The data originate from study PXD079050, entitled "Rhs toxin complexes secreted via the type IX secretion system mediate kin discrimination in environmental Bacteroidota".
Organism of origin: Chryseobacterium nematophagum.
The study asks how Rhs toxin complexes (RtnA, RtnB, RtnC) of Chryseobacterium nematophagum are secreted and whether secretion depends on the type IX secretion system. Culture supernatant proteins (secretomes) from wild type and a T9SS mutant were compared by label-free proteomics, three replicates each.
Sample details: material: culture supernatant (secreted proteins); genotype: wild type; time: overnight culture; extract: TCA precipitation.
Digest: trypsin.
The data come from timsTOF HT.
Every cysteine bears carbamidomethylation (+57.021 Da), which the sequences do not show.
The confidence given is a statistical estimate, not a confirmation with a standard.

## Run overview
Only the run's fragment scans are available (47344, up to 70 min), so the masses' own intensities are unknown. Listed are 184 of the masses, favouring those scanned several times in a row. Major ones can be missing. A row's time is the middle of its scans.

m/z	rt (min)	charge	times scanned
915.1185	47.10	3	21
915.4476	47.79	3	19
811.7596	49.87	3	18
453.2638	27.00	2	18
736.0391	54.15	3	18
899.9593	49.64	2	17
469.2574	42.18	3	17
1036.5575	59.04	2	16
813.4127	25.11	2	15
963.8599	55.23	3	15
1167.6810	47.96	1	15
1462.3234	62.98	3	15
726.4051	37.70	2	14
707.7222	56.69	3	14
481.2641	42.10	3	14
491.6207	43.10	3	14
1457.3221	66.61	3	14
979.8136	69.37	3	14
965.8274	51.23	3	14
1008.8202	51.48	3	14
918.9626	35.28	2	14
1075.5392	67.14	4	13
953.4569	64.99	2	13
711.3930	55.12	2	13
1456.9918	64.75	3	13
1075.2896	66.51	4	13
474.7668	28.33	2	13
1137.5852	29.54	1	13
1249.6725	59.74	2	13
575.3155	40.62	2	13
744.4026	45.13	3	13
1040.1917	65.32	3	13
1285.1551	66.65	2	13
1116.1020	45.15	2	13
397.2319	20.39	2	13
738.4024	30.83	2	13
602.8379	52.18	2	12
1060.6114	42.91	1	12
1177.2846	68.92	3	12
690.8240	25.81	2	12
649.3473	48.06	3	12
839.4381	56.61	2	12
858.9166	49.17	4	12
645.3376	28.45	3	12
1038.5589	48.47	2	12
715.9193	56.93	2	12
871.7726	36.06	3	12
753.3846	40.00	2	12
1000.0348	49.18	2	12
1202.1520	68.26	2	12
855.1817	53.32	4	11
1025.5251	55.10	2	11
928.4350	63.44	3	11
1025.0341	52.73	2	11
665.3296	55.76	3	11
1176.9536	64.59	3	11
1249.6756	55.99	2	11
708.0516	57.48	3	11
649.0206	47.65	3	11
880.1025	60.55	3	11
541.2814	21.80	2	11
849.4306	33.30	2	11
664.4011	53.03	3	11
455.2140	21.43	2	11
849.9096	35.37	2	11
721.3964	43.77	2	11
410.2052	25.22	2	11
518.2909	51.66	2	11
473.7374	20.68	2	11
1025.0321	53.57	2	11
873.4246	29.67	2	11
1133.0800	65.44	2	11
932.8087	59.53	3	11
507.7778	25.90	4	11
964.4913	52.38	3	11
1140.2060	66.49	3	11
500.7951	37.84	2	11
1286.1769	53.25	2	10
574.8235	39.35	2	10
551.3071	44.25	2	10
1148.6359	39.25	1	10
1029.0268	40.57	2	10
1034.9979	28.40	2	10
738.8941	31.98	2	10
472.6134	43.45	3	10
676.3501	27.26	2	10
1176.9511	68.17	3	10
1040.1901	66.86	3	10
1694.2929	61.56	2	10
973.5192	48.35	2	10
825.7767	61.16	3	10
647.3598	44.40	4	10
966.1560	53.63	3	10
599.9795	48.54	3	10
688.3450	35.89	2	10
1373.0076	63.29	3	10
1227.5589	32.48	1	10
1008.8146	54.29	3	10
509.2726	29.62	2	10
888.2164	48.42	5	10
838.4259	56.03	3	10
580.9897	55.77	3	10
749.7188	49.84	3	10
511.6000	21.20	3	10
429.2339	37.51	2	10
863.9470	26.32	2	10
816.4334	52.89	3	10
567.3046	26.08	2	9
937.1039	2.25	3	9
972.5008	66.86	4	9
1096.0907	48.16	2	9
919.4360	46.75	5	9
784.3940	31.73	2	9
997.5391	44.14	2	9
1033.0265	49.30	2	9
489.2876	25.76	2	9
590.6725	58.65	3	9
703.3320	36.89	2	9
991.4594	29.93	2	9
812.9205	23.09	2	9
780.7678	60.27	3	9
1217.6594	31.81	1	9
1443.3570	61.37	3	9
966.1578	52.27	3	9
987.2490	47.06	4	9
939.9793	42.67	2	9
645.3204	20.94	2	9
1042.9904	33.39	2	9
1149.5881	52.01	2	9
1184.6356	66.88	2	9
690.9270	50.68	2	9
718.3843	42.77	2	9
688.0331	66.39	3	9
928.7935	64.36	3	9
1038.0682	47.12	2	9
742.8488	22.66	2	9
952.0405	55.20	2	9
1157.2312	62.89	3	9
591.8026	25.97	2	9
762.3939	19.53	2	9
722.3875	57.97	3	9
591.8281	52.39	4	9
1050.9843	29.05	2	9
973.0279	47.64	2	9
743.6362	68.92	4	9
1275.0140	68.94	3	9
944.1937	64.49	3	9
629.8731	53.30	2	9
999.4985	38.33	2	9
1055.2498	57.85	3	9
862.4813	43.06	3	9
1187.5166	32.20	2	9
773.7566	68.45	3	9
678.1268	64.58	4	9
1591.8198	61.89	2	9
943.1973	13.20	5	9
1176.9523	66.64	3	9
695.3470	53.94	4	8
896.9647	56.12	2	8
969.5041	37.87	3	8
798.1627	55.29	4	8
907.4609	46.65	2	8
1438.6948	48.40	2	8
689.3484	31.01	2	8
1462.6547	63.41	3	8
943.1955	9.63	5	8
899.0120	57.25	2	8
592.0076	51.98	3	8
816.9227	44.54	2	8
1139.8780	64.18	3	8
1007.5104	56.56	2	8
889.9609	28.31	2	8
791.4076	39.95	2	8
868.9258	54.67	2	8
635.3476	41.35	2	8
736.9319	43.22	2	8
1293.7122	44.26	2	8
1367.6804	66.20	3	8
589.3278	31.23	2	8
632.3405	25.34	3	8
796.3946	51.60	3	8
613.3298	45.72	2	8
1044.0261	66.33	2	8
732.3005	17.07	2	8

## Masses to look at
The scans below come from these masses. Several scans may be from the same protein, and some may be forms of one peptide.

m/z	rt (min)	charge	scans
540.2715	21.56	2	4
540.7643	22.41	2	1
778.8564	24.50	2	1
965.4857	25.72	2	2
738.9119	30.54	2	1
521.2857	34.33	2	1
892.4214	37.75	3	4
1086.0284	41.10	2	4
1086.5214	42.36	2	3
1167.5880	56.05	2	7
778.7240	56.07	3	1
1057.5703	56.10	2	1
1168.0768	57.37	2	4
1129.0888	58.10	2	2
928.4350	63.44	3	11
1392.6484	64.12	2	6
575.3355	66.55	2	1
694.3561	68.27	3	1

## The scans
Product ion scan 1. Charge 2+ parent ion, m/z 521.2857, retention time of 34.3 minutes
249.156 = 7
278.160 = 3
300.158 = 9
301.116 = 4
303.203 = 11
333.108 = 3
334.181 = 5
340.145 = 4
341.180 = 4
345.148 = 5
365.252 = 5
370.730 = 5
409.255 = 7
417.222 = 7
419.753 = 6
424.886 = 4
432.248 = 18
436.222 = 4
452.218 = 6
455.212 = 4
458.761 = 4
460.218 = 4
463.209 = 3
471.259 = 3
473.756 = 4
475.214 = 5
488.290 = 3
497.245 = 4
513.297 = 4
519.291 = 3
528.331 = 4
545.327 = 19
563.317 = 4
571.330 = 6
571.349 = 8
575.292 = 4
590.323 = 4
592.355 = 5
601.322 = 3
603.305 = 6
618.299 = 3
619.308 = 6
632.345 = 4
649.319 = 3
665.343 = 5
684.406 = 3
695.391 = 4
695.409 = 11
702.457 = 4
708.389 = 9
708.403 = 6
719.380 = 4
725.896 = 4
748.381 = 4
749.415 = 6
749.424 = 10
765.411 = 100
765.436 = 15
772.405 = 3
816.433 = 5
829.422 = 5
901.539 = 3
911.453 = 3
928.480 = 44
Match: LYGYLEGVK (confidence 99%)
From: RHS repeat protein (D1632_15390, A0A3M7L862)
Annotated peaks: 249.156 is a2; 300.158 is internal-LEG; 303.203 is y3; 334.181 is b3; 432.248 is y4; 497.245 is b4; 545.327 is y5; 708.389 is y6; 748.381 is y7-NH3; 765.411 is y7; 911.453 is y8-NH3; 928.480 is y8

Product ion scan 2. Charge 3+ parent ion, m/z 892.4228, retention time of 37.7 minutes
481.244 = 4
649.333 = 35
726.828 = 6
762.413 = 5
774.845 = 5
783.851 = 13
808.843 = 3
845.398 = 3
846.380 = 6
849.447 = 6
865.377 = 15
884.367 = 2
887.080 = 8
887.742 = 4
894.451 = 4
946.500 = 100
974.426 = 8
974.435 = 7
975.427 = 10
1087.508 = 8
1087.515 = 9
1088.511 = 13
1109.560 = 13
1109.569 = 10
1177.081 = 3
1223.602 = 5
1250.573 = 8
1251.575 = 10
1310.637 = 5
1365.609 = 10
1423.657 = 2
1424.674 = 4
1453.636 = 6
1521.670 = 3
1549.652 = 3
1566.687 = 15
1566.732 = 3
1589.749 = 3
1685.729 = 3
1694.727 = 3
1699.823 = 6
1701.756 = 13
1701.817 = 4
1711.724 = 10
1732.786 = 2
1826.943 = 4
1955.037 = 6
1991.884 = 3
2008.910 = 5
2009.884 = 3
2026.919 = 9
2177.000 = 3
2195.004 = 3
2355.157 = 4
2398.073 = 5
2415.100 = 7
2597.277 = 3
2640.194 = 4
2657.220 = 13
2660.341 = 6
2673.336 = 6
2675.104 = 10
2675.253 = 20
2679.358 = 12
Match: TCNKN[Deamidated]NIEIYNSNYPSLPAGYGGK (confidence 35%); else TCN[Deamidated]KNNIEIYNSNYPSLPAGYGGK (confidence 30%); else TCNKNN[Deamidated]IEIYNSNYPSLPAGYGGK (confidence 25%)
Too few site-determining ions to place the modification firmly.
From: RHS repeat protein (D1632_15390, A0A3M7L862)
Annotated peaks (best match): 481.244 is y5; 649.333 is y7; 726.828 is b12^2; 762.413 is y8; 774.845 is b13-H2O^2; 783.851 is b13^2; 846.380 is b7; 849.447 is y9; 865.377 is b14^2; 946.500 is y10; 975.427 is b8; 1088.511 is b9; 1109.560 is y11; 1223.602 is y12; 1251.575 is b10; 1310.637 is y13; 1365.609 is b11; 1424.674 is y14; 1549.652 is b13-NH3; 1566.687 is b13; 1711.724 is b14-H2O; 2008.910 is b17-H2O; 2009.884 is b17-NH3; 2026.919 is b17; 2177.000 is b19-H2O; 2195.004 is b19; 2398.073 is b21-NH3; 2415.100 is b21; 2675.253 is prec

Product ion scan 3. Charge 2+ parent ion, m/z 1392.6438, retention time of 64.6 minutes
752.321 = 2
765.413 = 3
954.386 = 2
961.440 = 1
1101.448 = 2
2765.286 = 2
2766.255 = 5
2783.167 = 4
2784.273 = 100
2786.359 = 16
Match: GVADDFFSDFPQSSNQLYGYLEGVK picked at isotope +1 (confidence 40%); else GVADDFFSDFPQSSNQ[Deamidated]LYGYLEGVK (confidence 5%); else GVADDFFSDFPQ[Deamidated]SSNQLYGYLEGVK (confidence 5%); else GVADDFFSDFPQSSN[Deamidated]QLYGYLEGVK (confidence 5%)
From: RHS repeat protein (D1632_15390, A0A3M7L862), if the peptide is right
Annotated peaks (best match): 752.321 is b7; 765.413 is y7; 954.386 is b9; 1101.448 is b10

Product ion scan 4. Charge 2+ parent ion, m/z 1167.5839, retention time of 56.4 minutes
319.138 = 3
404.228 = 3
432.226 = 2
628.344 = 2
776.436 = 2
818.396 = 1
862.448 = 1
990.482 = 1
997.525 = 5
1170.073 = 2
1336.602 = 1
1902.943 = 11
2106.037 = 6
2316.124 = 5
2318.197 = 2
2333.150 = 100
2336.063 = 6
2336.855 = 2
Match: FGNIPVSFNSGSTSYNINLFR (confidence 90%)
From: RHS repeat protein (D1632_15390, A0A3M7L862)
Annotated peaks: 319.138 is b3; 404.228 is a4; 432.226 is b4; 628.344 is b6; 776.436 is y6; 862.448 is b8; 1902.943 is y17

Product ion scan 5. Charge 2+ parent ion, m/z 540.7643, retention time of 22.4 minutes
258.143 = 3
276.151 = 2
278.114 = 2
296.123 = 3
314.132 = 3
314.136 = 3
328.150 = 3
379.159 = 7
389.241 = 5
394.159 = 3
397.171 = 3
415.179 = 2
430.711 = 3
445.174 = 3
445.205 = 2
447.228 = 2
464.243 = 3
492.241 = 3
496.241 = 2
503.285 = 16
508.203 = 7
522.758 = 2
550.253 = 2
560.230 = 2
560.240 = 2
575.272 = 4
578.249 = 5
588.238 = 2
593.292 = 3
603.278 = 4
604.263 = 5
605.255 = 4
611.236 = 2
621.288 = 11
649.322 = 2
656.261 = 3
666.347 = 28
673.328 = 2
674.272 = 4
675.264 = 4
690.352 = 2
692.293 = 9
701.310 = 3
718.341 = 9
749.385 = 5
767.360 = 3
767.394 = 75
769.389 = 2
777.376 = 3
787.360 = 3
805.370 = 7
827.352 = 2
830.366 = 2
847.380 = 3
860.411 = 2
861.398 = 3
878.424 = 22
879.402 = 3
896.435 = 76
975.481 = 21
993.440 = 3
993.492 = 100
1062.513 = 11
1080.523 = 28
Match: SPQ[Deamidated]TYNIEK (confidence 99%)
From: RHS repeat protein (D1632_15390, A0A3M7L862)
Annotated peaks: 258.143 is y2-H2O; 276.151 is y2; 278.114 is internal-YN; 296.123 is b3-H2O; 314.136 is b3; 328.150 is internal-PQ[Deamidated]T; 389.241 is y3; 394.159 is internal-Q[Deamidated]TY; 397.171 is b4-H2O; 415.179 is b4; 503.285 is y4; 508.203 is internal-Q[Deamidated]TYN; 550.253 is a5; 560.240 is b5-H2O; 578.249 is b5; 605.255 is internal-PQ[Deamidated]TYN; 649.322 is y5-NH3; 666.347 is y5; 674.272 is b6-H2O; 675.264 is b6-NH3; 692.293 is b6; 718.341 is internal-PQ[Deamidated]TYNI; 749.385 is y6-H2O; 767.394 is y6; 777.376 is a7; 787.360 is b7-H2O; 805.370 is b7; 878.424 is y7-H2O; 879.402 is y7-NH3; 896.435 is y7; 975.481 is y8-H2O; 993.492 is y8; 1080.523 is prec

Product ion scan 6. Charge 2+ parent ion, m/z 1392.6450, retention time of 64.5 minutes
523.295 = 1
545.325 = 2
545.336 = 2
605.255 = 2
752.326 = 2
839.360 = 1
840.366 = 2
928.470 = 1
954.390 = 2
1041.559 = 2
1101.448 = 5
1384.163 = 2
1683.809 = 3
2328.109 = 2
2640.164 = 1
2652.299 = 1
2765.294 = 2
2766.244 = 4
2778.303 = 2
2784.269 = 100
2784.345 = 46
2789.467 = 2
Match: GVADDFFSDFPQSSNQ[Deamidated]LYGYLEGVK (confidence 30%); else GVADDFFSDFPQ[Deamidated]SSNQLYGYLEGVK (confidence 30%); else GVADDFFSDFPQSSN[Deamidated]QLYGYLEGVK (confidence 20%)
Too few site-determining ions to place the modification firmly.
From: RHS repeat protein (D1632_15390, A0A3M7L862)
Annotated peaks (best match): 545.325 is y5; 605.255 is b6; 752.326 is b7; 839.360 is b8; 928.470 is y8; 954.390 is b9; 1041.559 is y9; 1101.448 is b10; 1683.809 is y15; 2784.269 is prec

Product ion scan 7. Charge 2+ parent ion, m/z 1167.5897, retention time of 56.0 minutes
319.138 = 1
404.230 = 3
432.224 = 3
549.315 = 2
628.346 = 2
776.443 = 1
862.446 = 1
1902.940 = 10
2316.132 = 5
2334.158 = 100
Same precursor as scan 4 and at about the same time. The peaks in common include that scan's b3, b4, b6, b8, y6 and y17.
Match: FGNIPVSFNSGSTSYNINLFR (confidence 90%)
From: RHS repeat protein (D1632_15390, A0A3M7L862)
Annotated peaks: 319.138 is b3; 404.230 is a4; 432.224 is b4; 549.315 is y4; 628.346 is b6; 776.443 is y6; 862.446 is b8; 1902.940 is y17; 2334.158 is prec

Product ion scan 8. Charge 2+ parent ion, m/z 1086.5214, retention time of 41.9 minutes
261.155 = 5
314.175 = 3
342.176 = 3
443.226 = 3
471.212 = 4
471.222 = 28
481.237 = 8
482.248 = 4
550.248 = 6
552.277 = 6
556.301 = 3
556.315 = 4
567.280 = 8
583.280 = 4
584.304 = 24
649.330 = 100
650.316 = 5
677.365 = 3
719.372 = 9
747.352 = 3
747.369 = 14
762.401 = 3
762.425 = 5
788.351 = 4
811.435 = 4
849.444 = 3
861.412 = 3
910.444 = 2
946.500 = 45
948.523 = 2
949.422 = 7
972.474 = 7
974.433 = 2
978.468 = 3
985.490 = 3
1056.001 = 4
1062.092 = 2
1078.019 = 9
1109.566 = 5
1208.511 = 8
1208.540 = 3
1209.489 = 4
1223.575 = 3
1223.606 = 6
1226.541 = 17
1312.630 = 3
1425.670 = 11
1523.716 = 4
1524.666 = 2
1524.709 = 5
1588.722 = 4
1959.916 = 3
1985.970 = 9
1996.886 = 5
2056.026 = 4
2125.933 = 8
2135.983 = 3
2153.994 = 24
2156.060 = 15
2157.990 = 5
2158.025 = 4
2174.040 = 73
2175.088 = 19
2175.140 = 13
Match: NNIEIYN[Deamidated]SNYPSLPAGYGGK (confidence 75%)
From: RHS repeat protein (D1632_15390, A0A3M7L862), if the peptide is right
Annotated peaks: 261.155 is y3; 342.176 is b3; 443.226 is a4; 471.222 is b4; 481.237 is y5; 552.277 is y6; 567.280 is b5-NH3; 584.304 is b5; 649.330 is y7; 719.372 is a6; 747.369 is b6; 762.425 is y8; 849.444 is y9; 946.500 is y10; 949.422 is b8; 972.474 is y18^2; 1078.019 is prec-NH3^2; 1109.566 is y11; 1208.511 is b10-H2O; 1209.489 is b10-NH3; 1223.606 is y12; 1226.541 is b10; 1425.670 is y14; 1523.716 is b13; 1524.709 is b13 isotope; 1588.722 is y15

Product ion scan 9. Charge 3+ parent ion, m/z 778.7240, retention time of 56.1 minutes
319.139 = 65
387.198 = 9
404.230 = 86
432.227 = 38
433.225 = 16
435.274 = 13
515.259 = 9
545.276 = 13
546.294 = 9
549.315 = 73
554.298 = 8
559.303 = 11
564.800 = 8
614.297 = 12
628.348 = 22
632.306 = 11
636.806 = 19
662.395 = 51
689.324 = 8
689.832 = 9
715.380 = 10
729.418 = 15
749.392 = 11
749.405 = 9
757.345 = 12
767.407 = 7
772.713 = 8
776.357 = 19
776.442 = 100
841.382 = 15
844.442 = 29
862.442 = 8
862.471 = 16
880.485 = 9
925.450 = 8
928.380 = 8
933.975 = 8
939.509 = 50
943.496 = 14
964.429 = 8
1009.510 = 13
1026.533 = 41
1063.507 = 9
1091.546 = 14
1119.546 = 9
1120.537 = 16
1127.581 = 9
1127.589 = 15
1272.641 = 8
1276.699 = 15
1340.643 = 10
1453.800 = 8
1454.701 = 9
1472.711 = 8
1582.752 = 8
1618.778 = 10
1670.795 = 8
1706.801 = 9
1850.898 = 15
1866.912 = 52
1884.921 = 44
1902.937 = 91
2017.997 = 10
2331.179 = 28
The same neutral mass as scan 4, at another charge and at about the same time. Shared peaks include scan 4's b3, b4, b6, b8, y6 and y17.
Match: FGNIPVSFNSGSTSYNINLFR (confidence 99%)
From: RHS repeat protein (D1632_15390, A0A3M7L862)
Annotated peaks: 319.139 is b3; 404.230 is a4; 432.227 is b4; 435.274 is y3; 549.315 is y4; 628.348 is b6; 632.306 is internal-PVSFNS; 662.395 is y5; 715.380 is b7; 772.713 is prec-H2O^3; 776.442 is y6; 844.442 is b8-H2O; 862.442 is b8; 939.509 is y7; 1009.510 is y8-NH3; 1026.533 is y8; 1063.507 is b10; 1120.537 is b11; 1127.581 is y9; 1340.643 is y12-H2O; 1454.701 is y13-H2O; 1472.711 is y13; 1706.801 is y15; 1884.921 is y17-H2O; 1902.937 is y17

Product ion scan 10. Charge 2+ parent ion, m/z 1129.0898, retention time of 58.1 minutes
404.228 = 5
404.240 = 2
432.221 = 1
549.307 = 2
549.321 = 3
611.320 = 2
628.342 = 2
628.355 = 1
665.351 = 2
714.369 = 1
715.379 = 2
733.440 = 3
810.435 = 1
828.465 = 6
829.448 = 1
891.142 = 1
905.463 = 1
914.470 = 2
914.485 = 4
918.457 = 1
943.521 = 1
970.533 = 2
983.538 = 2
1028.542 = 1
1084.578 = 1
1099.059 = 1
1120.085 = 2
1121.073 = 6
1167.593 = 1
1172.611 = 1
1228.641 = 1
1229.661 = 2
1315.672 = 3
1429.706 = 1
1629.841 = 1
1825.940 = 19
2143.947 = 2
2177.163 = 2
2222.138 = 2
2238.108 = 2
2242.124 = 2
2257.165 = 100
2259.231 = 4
Match: FGNIPVSLNSGSTSYAINLFR (confidence 99%)
From: a variant or close relative of RHS repeat protein (D1632_15390, A0A3M7L862)
Annotated peaks: 404.228 is a4; 432.221 is b4; 549.321 is y4; 611.320 is b6-NH3; 628.342 is b6; 715.379 is b7; 733.440 is y6; 810.435 is b8-H2O; 828.465 is b8; 983.538 is y8; 1084.578 is y9; 1120.085 is prec-H2O^2; 1228.641 is y11; 1315.672 is y12; 1429.706 is y13; 1629.841 is y15; 1825.940 is y17; 2257.165 is prec

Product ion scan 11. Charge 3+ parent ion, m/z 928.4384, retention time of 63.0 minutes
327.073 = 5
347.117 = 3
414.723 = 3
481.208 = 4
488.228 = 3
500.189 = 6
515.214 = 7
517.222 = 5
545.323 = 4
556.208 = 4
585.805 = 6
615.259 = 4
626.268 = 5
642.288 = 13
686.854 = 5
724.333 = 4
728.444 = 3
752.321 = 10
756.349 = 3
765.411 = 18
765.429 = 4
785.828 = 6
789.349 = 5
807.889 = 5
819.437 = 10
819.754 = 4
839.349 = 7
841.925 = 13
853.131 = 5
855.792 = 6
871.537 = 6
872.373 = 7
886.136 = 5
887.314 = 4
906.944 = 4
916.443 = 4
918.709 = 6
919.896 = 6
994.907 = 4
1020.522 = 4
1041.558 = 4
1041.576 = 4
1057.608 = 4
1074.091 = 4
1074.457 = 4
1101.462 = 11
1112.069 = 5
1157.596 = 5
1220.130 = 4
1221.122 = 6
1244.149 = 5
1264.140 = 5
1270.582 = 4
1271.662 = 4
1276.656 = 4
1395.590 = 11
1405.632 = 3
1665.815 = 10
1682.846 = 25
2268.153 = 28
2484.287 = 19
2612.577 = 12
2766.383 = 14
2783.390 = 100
Match: GVADDFFSDFPQSSNQLYGYLEGVK (confidence 90%)
From: RHS repeat protein (D1632_15390, A0A3M7L862)
Annotated peaks: 545.323 is y5; 752.321 is b7; 765.411 is y7; 839.349 is b8; 841.925 is y15^2; 906.944 is y16-NH3^2; 1041.558 is y9; 1101.462 is b10; 1395.590 is b13-H2O; 1665.815 is y15-NH3; 1682.846 is y15

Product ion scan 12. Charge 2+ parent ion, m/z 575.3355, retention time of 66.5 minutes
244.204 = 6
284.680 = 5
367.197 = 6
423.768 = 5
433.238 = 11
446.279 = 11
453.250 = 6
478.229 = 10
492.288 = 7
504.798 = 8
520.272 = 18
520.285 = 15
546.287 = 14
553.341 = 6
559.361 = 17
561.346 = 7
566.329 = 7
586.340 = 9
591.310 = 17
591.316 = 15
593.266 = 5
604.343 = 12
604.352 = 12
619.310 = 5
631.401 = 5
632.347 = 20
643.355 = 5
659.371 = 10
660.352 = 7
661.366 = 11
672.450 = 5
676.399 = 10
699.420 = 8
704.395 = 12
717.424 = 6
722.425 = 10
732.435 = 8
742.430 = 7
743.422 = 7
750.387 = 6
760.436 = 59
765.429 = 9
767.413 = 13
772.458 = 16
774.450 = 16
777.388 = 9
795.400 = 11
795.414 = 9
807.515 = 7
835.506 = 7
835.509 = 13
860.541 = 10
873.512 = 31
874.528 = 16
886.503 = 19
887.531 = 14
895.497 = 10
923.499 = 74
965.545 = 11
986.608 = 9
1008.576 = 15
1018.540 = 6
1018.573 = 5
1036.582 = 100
Match: YLISNLGKNK (confidence 99%)
From: Amino acid adenylation domain-containing protein (D1632_14400, A0A3M7LB69)
Annotated peaks: 446.279 is y4; 559.361 is y5; 566.329 is prec-H2O^2; 591.316 is b5; 704.395 is b6; 742.430 is y7-H2O; 743.422 is b7-H2O; 760.436 is y7; 873.512 is y8; 986.608 is y9

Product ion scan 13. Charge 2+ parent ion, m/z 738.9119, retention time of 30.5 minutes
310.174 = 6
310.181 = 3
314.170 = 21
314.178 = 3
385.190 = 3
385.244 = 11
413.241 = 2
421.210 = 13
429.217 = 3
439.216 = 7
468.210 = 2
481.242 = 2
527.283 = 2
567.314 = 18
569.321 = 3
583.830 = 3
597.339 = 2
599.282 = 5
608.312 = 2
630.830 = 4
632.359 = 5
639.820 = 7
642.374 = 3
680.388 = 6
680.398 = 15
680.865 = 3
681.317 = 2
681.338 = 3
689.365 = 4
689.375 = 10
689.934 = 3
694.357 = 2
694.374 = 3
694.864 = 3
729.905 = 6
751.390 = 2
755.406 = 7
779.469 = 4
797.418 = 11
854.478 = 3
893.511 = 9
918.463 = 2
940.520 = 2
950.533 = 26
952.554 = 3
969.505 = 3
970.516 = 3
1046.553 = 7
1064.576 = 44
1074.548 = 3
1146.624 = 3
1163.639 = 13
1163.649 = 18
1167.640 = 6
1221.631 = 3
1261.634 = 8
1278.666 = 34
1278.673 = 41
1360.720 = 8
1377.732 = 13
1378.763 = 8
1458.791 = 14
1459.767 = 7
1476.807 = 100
Match: VVDVNGNVLKEYK (confidence 99%)
From: a variant or close relative of RHS repeat protein (D1632_15390, A0A3M7L862)
Annotated peaks: 310.174 is y2; 314.170 is b3; 385.244 is a4; 413.241 is b4; 421.210 is y3-H2O; 439.216 is y3; 527.283 is b5; 567.314 is y4; 630.830 is y11-H2O^2; 680.398 is y5; 680.865 is y12-NH3^2; 681.317 is b7-NH3; 689.375 is y12^2; 729.905 is prec-H2O^2; 779.469 is y6; 797.418 is b8; 893.511 is y7; 950.533 is y8; 1046.553 is y9-H2O; 1064.576 is y9; 1146.624 is y10-NH3; 1163.639 is y10; 1167.640 is b11; 1261.634 is y11-NH3; 1278.666 is y11; 1360.720 is y12-NH3; 1377.732 is y12; 1476.807 is prec

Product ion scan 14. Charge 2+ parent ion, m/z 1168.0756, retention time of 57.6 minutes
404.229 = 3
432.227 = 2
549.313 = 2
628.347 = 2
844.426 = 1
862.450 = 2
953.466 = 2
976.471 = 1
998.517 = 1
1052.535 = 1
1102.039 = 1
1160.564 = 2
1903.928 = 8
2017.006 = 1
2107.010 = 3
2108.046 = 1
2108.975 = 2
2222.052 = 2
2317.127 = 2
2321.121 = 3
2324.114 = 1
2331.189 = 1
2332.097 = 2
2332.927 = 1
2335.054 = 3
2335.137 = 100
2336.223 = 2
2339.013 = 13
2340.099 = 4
Match: FGNIPVSFNSGSTSYN[Deamidated]INLFR (confidence 45%); else FGNIPVSFN[Deamidated]SGSTSYNINLFR (confidence 30%)
Too few site-determining ions to place the modification firmly.
From: RHS repeat protein (D1632_15390, A0A3M7L862), if the peptide is right
Annotated peaks (best match): 404.229 is a4; 432.227 is b4; 549.313 is y4; 628.347 is b6; 862.450 is b8; 1903.928 is y17; 2017.006 is y18; 2335.137 is prec

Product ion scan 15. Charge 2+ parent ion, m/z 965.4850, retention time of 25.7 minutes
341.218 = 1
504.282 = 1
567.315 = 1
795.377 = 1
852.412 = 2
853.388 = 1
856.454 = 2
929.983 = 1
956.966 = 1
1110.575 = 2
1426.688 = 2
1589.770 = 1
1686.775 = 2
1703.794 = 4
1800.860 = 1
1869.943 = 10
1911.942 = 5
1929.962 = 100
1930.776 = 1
Match: IINYSNDGTQTGVKEYK (confidence 90%)
From: a variant or close relative of RHS repeat protein (D1632_15390, A0A3M7L862)
Annotated peaks: 341.218 is b3; 504.282 is b4; 567.315 is y4; 795.377 is y14^2; 852.412 is y15^2; 956.966 is prec-NH3^2; 1110.575 is y10; 1426.688 is y13; 1589.770 is y14; 1686.775 is y15-NH3; 1703.794 is y15; 1929.962 is prec

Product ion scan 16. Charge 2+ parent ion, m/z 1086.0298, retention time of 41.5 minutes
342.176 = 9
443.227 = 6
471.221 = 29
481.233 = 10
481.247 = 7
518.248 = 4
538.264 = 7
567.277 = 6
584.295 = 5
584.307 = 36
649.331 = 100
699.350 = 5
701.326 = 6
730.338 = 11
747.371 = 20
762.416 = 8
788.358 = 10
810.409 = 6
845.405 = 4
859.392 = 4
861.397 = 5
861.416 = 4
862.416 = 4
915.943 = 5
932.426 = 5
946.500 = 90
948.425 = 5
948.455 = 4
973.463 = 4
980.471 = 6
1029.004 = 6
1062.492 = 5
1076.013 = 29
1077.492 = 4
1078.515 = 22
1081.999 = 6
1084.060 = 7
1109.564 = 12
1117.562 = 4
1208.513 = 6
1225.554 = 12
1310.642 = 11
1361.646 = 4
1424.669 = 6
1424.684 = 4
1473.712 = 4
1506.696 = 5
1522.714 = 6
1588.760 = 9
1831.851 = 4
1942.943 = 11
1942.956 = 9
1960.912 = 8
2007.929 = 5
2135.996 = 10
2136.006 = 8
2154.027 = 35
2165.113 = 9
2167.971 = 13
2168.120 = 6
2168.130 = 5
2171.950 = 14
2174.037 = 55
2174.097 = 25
Match: NNIEIYNSNYPSLPAGYGGK (confidence 99%)
From: RHS repeat protein (D1632_15390, A0A3M7L862)
Annotated peaks: 342.176 is b3; 443.227 is a4; 471.221 is b4; 481.247 is y5; 567.277 is b5-NH3; 584.307 is b5; 649.331 is y7; 730.338 is b6-NH3; 747.371 is b6; 762.416 is y8; 861.416 is b7; 862.416 is b7 isotope; 946.500 is y10; 948.455 is b8; 1029.004 is y19^2; 1062.492 is b9; 1109.564 is y11; 1208.513 is b10-NH3; 1225.554 is b10; 1310.642 is y13; 1424.684 is y14; 1522.714 is b13; 1942.956 is y18; 2007.929 is b19-NH3

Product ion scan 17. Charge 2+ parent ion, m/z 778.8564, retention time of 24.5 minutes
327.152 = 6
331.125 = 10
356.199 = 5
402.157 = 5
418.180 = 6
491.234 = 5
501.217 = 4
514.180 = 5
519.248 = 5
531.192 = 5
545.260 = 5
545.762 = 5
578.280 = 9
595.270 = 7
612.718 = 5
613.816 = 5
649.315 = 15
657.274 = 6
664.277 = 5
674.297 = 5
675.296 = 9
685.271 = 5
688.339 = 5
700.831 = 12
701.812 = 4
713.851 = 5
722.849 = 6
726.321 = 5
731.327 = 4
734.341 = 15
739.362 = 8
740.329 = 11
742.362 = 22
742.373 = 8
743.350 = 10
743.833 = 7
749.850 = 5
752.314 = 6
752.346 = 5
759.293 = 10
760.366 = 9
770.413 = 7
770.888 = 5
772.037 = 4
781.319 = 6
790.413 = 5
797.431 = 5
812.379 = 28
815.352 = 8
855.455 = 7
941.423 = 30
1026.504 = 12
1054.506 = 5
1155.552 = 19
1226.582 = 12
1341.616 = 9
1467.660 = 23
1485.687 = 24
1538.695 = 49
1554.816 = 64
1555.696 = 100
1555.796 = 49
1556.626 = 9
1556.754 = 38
Match: NTDAEGNITETTYK (confidence 90%)
From: a variant or close relative of RHS repeat protein (D1632_15390, A0A3M7L862)
Annotated peaks: 331.125 is b3; 402.157 is b4; 514.180 is b5-NH3; 578.280 is y10^2; 742.362 is y6; 815.352 is b8; 1026.504 is y9; 1155.552 is y10; 1226.582 is y11; 1341.616 is y12

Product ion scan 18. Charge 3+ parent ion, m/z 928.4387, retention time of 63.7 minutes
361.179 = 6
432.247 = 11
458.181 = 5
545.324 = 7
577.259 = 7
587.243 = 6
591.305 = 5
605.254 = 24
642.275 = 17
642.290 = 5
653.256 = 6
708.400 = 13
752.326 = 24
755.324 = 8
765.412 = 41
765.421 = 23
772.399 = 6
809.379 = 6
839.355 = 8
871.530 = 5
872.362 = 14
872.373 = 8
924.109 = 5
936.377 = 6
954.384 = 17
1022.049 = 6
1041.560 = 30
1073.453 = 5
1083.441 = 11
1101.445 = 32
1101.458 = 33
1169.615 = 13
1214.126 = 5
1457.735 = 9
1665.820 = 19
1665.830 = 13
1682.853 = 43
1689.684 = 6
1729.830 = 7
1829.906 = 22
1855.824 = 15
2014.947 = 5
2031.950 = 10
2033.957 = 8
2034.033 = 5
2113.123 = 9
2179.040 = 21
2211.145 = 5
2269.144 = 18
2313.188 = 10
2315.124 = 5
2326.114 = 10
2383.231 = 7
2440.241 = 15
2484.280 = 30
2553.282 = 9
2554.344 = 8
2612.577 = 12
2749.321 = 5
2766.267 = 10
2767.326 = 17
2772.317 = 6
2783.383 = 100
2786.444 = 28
Same precursor as scan 11. The peaks in common include scan 11's b7, b8, b10, y5, y7, y9 and y15.
Match: GVADDFFSDFPQSSNQLYGYLEGVK (confidence 99%)
From: RHS repeat protein (D1632_15390, A0A3M7L862)
Annotated peaks: 432.247 is y4; 458.181 is b5; 545.324 is y5; 577.259 is a6; 587.243 is b6-H2O; 605.254 is b6; 708.400 is y6; 752.326 is b7; 765.412 is y7; 839.355 is b8; 936.377 is b9-H2O; 954.384 is b9; 1041.560 is y9; 1073.453 is a10; 1083.441 is b10-H2O; 1101.458 is b10; 1169.615 is y10; 1457.735 is y13; 1665.820 is y15-NH3; 1682.853 is y15; 1829.906 is y16; 1855.824 is b17; 2014.947 is y18-NH3; 2031.950 is y18; 2179.040 is y19; 2326.114 is y20

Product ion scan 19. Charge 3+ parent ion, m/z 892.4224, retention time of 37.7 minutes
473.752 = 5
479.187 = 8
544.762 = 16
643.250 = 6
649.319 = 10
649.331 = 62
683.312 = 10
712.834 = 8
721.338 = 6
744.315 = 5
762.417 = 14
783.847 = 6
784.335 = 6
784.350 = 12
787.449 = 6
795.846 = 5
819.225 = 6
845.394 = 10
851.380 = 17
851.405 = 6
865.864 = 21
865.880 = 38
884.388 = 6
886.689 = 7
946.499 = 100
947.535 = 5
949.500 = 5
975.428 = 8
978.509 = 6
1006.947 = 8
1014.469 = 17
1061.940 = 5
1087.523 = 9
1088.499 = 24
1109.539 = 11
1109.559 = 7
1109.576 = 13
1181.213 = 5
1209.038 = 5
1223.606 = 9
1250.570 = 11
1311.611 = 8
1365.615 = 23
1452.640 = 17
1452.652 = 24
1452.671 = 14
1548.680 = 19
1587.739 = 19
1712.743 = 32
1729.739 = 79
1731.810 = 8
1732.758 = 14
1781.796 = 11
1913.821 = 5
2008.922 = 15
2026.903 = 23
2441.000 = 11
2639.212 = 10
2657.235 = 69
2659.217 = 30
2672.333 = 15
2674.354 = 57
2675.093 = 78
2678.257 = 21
Match: TCNKN[Deamidated]NIEIYNSNYPSLPAGYGGK (confidence 25%); else TCN[Deamidated]KNNIEIYNSNYPSLPAGYGGK (confidence 20%); else TCNKNN[Deamidated]IEIYNSNYPSLPAGYGGK (confidence 20%); else TCNKNNIEIYN[Deamidated]SNYPSLPAGYGGK (confidence 5%)
Too few site-determining ions to place the modification firmly.
From: RHS repeat protein (D1632_15390, A0A3M7L862), if the peptide is right
Annotated peaks (best match): 473.752 is y10^2; 479.187 is internal-YNSN; 544.762 is b9^2; 649.331 is y7; 683.312 is b11^2; 712.834 is y14^2; 762.417 is y8; 783.847 is b13^2; 946.499 is y10; 975.428 is b8; 1088.499 is b9; 1109.559 is y11; 1223.606 is y12; 1365.615 is b11; 1452.640 is b12; 1548.680 is b13-H2O; 1587.739 is y15; 1712.743 is b14-NH3; 1729.739 is b14; 1913.821 is b16; 2008.922 is b17-H2O; 2026.903 is b17

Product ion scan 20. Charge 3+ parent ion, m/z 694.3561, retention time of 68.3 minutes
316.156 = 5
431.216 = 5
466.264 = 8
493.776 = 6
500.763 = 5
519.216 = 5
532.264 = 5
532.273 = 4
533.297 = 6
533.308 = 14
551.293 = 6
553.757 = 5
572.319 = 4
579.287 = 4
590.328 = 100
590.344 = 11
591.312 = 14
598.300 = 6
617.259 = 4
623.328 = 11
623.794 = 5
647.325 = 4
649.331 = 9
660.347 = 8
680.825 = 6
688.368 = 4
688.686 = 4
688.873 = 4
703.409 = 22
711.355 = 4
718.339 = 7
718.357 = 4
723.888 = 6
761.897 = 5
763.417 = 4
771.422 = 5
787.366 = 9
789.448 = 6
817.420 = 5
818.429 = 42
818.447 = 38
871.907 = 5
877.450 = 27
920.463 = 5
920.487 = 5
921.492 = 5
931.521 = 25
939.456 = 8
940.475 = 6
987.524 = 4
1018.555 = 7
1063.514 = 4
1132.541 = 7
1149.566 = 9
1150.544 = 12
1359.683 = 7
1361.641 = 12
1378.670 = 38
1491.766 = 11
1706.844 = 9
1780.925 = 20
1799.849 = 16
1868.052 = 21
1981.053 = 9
Match: KSNYVGLDWSLDIGGTISR (confidence 99%)
From: RHS repeat protein (D1632_15390, A0A3M7L862)
Annotated peaks: 466.264 is y9^2; 532.264 is b9^2; 533.308 is y5; 572.319 is y6-H2O; 590.328 is y6; 623.328 is b11-H2O^2; 649.331 is b6; 680.825 is b12-H2O^2; 688.368 is prec-H2O^3; 688.686 is prec-NH3^3; 703.409 is y7; 818.429 is y8; 877.450 is b8; 931.521 is y9; 1018.555 is y10; 1063.514 is b9; 1132.541 is b10-H2O; 1150.544 is b10; 1361.641 is b12-NH3; 1378.670 is b12; 1491.766 is b13; 1706.844 is b16

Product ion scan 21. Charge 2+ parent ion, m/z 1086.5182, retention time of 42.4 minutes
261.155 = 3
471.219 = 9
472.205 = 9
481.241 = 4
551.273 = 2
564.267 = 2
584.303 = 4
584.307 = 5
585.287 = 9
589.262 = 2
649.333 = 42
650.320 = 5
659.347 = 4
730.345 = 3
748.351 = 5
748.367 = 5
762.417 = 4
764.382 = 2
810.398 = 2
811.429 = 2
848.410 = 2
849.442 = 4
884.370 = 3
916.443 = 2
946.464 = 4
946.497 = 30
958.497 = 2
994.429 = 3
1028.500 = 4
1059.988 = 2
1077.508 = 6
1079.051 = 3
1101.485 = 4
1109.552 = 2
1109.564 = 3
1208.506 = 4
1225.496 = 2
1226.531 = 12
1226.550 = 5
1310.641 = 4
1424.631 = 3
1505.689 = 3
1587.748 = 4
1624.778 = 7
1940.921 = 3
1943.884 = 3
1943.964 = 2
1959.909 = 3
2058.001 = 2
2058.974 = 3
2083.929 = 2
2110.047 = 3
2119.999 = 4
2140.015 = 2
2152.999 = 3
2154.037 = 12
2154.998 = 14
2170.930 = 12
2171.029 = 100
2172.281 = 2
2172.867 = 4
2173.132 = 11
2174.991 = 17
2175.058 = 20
Relative to scan 16, this peptide measures about 0.98 Da heavier. Recurring here: that scan's y5, y7, y8, y10, y11 and y13. Shifted by that mass: scan 16's b4 to 472.205, b5 to 585.287, b6 to 748.351, b10 to 1226.531.
Match: N[Deamidated]NIEIYNSNYPSLPAGYGGK (confidence 75%); else NN[Deamidated]IEIYNSNYPSLPAGYGGK (confidence 25%)
Too few site-determining ions to place the modification firmly.
From: RHS repeat protein (D1632_15390, A0A3M7L862)
Annotated peaks (best match): 261.155 is y3; 472.205 is b4; 481.241 is y5; 585.287 is b5; 649.333 is y7; 730.345 is b6-H2O; 748.351 is b6; 762.417 is y8; 849.442 is y9; 946.497 is y10; 1077.508 is prec-H2O^2; 1109.564 is y11; 1208.506 is b10-H2O; 1226.531 is b10; 1310.641 is y13; 1505.689 is b13-H2O; 1587.748 is y15

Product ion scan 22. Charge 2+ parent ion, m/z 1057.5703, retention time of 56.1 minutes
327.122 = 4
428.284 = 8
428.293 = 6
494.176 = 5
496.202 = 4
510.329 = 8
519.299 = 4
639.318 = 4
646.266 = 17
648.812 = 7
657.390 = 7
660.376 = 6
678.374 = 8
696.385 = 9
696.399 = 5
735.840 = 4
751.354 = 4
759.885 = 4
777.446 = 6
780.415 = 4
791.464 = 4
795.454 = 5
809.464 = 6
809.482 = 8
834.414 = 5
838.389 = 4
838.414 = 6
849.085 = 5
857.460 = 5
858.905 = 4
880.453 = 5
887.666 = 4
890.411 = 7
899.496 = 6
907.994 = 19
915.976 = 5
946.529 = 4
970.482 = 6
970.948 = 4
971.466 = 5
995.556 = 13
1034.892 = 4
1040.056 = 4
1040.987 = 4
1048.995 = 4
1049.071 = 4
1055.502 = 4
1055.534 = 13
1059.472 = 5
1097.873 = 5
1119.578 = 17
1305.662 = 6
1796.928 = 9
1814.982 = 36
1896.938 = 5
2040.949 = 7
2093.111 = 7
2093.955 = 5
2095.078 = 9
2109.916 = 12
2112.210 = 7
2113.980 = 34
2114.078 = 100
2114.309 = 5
Match: EGIPVSLIWGYNQTQPIAK (confidence 90%)
From: a variant or close relative of RHS repeat protein (D1632_15390, A0A3M7L862)
Annotated peaks: 428.284 is y4; 510.329 is internal-PVSLI; 657.390 is y6; 678.374 is b7-H2O; 696.399 is b7; 791.464 is b8-H2O; 809.482 is b8; 899.496 is y8; 907.994 is y16^2; 995.556 is b9; 1119.578 is y10; 1305.662 is y11; 1814.982 is y16

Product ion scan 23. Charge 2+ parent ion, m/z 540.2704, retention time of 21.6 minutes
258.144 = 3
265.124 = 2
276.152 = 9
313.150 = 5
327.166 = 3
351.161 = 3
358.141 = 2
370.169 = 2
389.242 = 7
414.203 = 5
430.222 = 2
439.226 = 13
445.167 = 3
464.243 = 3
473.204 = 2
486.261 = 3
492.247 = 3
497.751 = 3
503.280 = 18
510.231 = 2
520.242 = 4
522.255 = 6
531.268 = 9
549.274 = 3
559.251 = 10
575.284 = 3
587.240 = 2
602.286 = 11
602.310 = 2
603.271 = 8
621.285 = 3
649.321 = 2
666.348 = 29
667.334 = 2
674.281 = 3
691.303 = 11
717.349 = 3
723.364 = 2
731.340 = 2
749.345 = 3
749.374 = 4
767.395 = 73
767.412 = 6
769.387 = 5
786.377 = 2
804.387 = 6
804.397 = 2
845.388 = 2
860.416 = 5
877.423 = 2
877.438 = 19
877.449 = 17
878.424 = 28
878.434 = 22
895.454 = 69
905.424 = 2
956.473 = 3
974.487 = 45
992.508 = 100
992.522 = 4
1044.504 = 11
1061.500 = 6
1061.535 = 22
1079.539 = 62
Against scan 5, the neutral mass is about 0.99 Da lighter. Shared peaks include scan 5's y2, y3, y4, y5 and y6. Moved by the same mass: that scan's b3 to 313.150, b6 to 691.303, b7 to 804.387, y7 to 895.454, y8 to 992.508.
Match: SPQTYNIEK (confidence 99%)
From: RHS repeat protein (D1632_15390, A0A3M7L862)
Annotated peaks: 258.144 is y2-H2O; 276.152 is y2; 313.150 is b3; 327.166 is internal-PQT; 389.242 is y3; 414.203 is b4; 439.226 is y7-H2O^2; 486.261 is y4-NH3; 492.247 is internal-TYNI; 503.280 is y4; 520.242 is internal-YNIE; 531.268 is prec-H2O^2; 559.251 is b5-H2O; 649.321 is y5-NH3; 666.348 is y5; 674.281 is b6-NH3; 691.303 is b6; 749.374 is y6-H2O; 767.395 is y6; 786.377 is b7-H2O; 804.387 is b7; 877.438 is y7-H2O; 878.424 is y7-NH3; 895.454 is y7; 974.487 is y8-H2O; 992.508 is y8; 1079.539 is prec

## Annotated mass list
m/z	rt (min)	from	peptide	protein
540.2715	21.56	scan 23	SPQTYNIEK	RHS repeat protein (A0A3M7L862)
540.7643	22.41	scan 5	SPQ[Deamidated]TYNIEK	RHS repeat protein (A0A3M7L862)
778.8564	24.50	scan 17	NTDAEGNITETTYK	a variant or close relative of RHS repeat protein (A0A3M7L862)
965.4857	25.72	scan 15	IINYSNDGTQTGVKEYK	a variant or close relative of RHS repeat protein (A0A3M7L862)
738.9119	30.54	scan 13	VVDVNGNVLKEYK	a variant or close relative of RHS repeat protein (A0A3M7L862)
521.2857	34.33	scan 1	LYGYLEGVK	RHS repeat protein (A0A3M7L862)
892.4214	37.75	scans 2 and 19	TCNKN[Deamidated]NIEIYNSNYPSLPAGYGGK (site uncertain)	RHS repeat protein (A0A3M7L862)
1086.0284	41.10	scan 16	NNIEIYNSNYPSLPAGYGGK	RHS repeat protein (A0A3M7L862)
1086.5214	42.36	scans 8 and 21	NNIEIYN[Deamidated]SNYPSLPAGYGGK (uncertain)	RHS repeat protein (A0A3M7L862), if the peptide is right
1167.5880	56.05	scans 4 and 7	FGNIPVSFNSGSTSYNINLFR	RHS repeat protein (A0A3M7L862)
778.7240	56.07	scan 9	FGNIPVSFNSGSTSYNINLFR	RHS repeat protein (A0A3M7L862)
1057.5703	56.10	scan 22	EGIPVSLIWGYNQTQPIAK	a variant or close relative of RHS repeat protein (A0A3M7L862)
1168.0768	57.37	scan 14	FGNIPVSFNSGSTSYN[Deamidated]INLFR (only a guess)	RHS repeat protein (A0A3M7L862), if the peptide is right
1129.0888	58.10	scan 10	FGNIPVSLNSGSTSYAINLFR	a variant or close relative of RHS repeat protein (A0A3M7L862)
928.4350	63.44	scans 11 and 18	GVADDFFSDFPQSSNQLYGYLEGVK	RHS repeat protein (A0A3M7L862)
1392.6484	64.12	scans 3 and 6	GVADDFFSDFPQSSNQLYGYLEGVK picked at isotope +1 (only a guess)	RHS repeat protein (A0A3M7L862), if the peptide is right
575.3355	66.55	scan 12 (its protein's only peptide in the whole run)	YLISNLGKNK	Amino acid adenylation domain-containing protein (A0A3M7LB69) (rests on one peptide)
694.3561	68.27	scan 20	KSNYVGLDWSLDIGGTISR	RHS repeat protein (A0A3M7L862)

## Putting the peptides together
- Scans 1, 2, 4, 5, 6, 7, 9, 10, 11, 13, 15, 16, 17, 18, 20, 21, 22 and 23: 12 peptides of RHS repeat protein (D1632_15390, A0A3M7L862) or of its close relatives. Scans 3, 8, 14 and 19 may belong here too.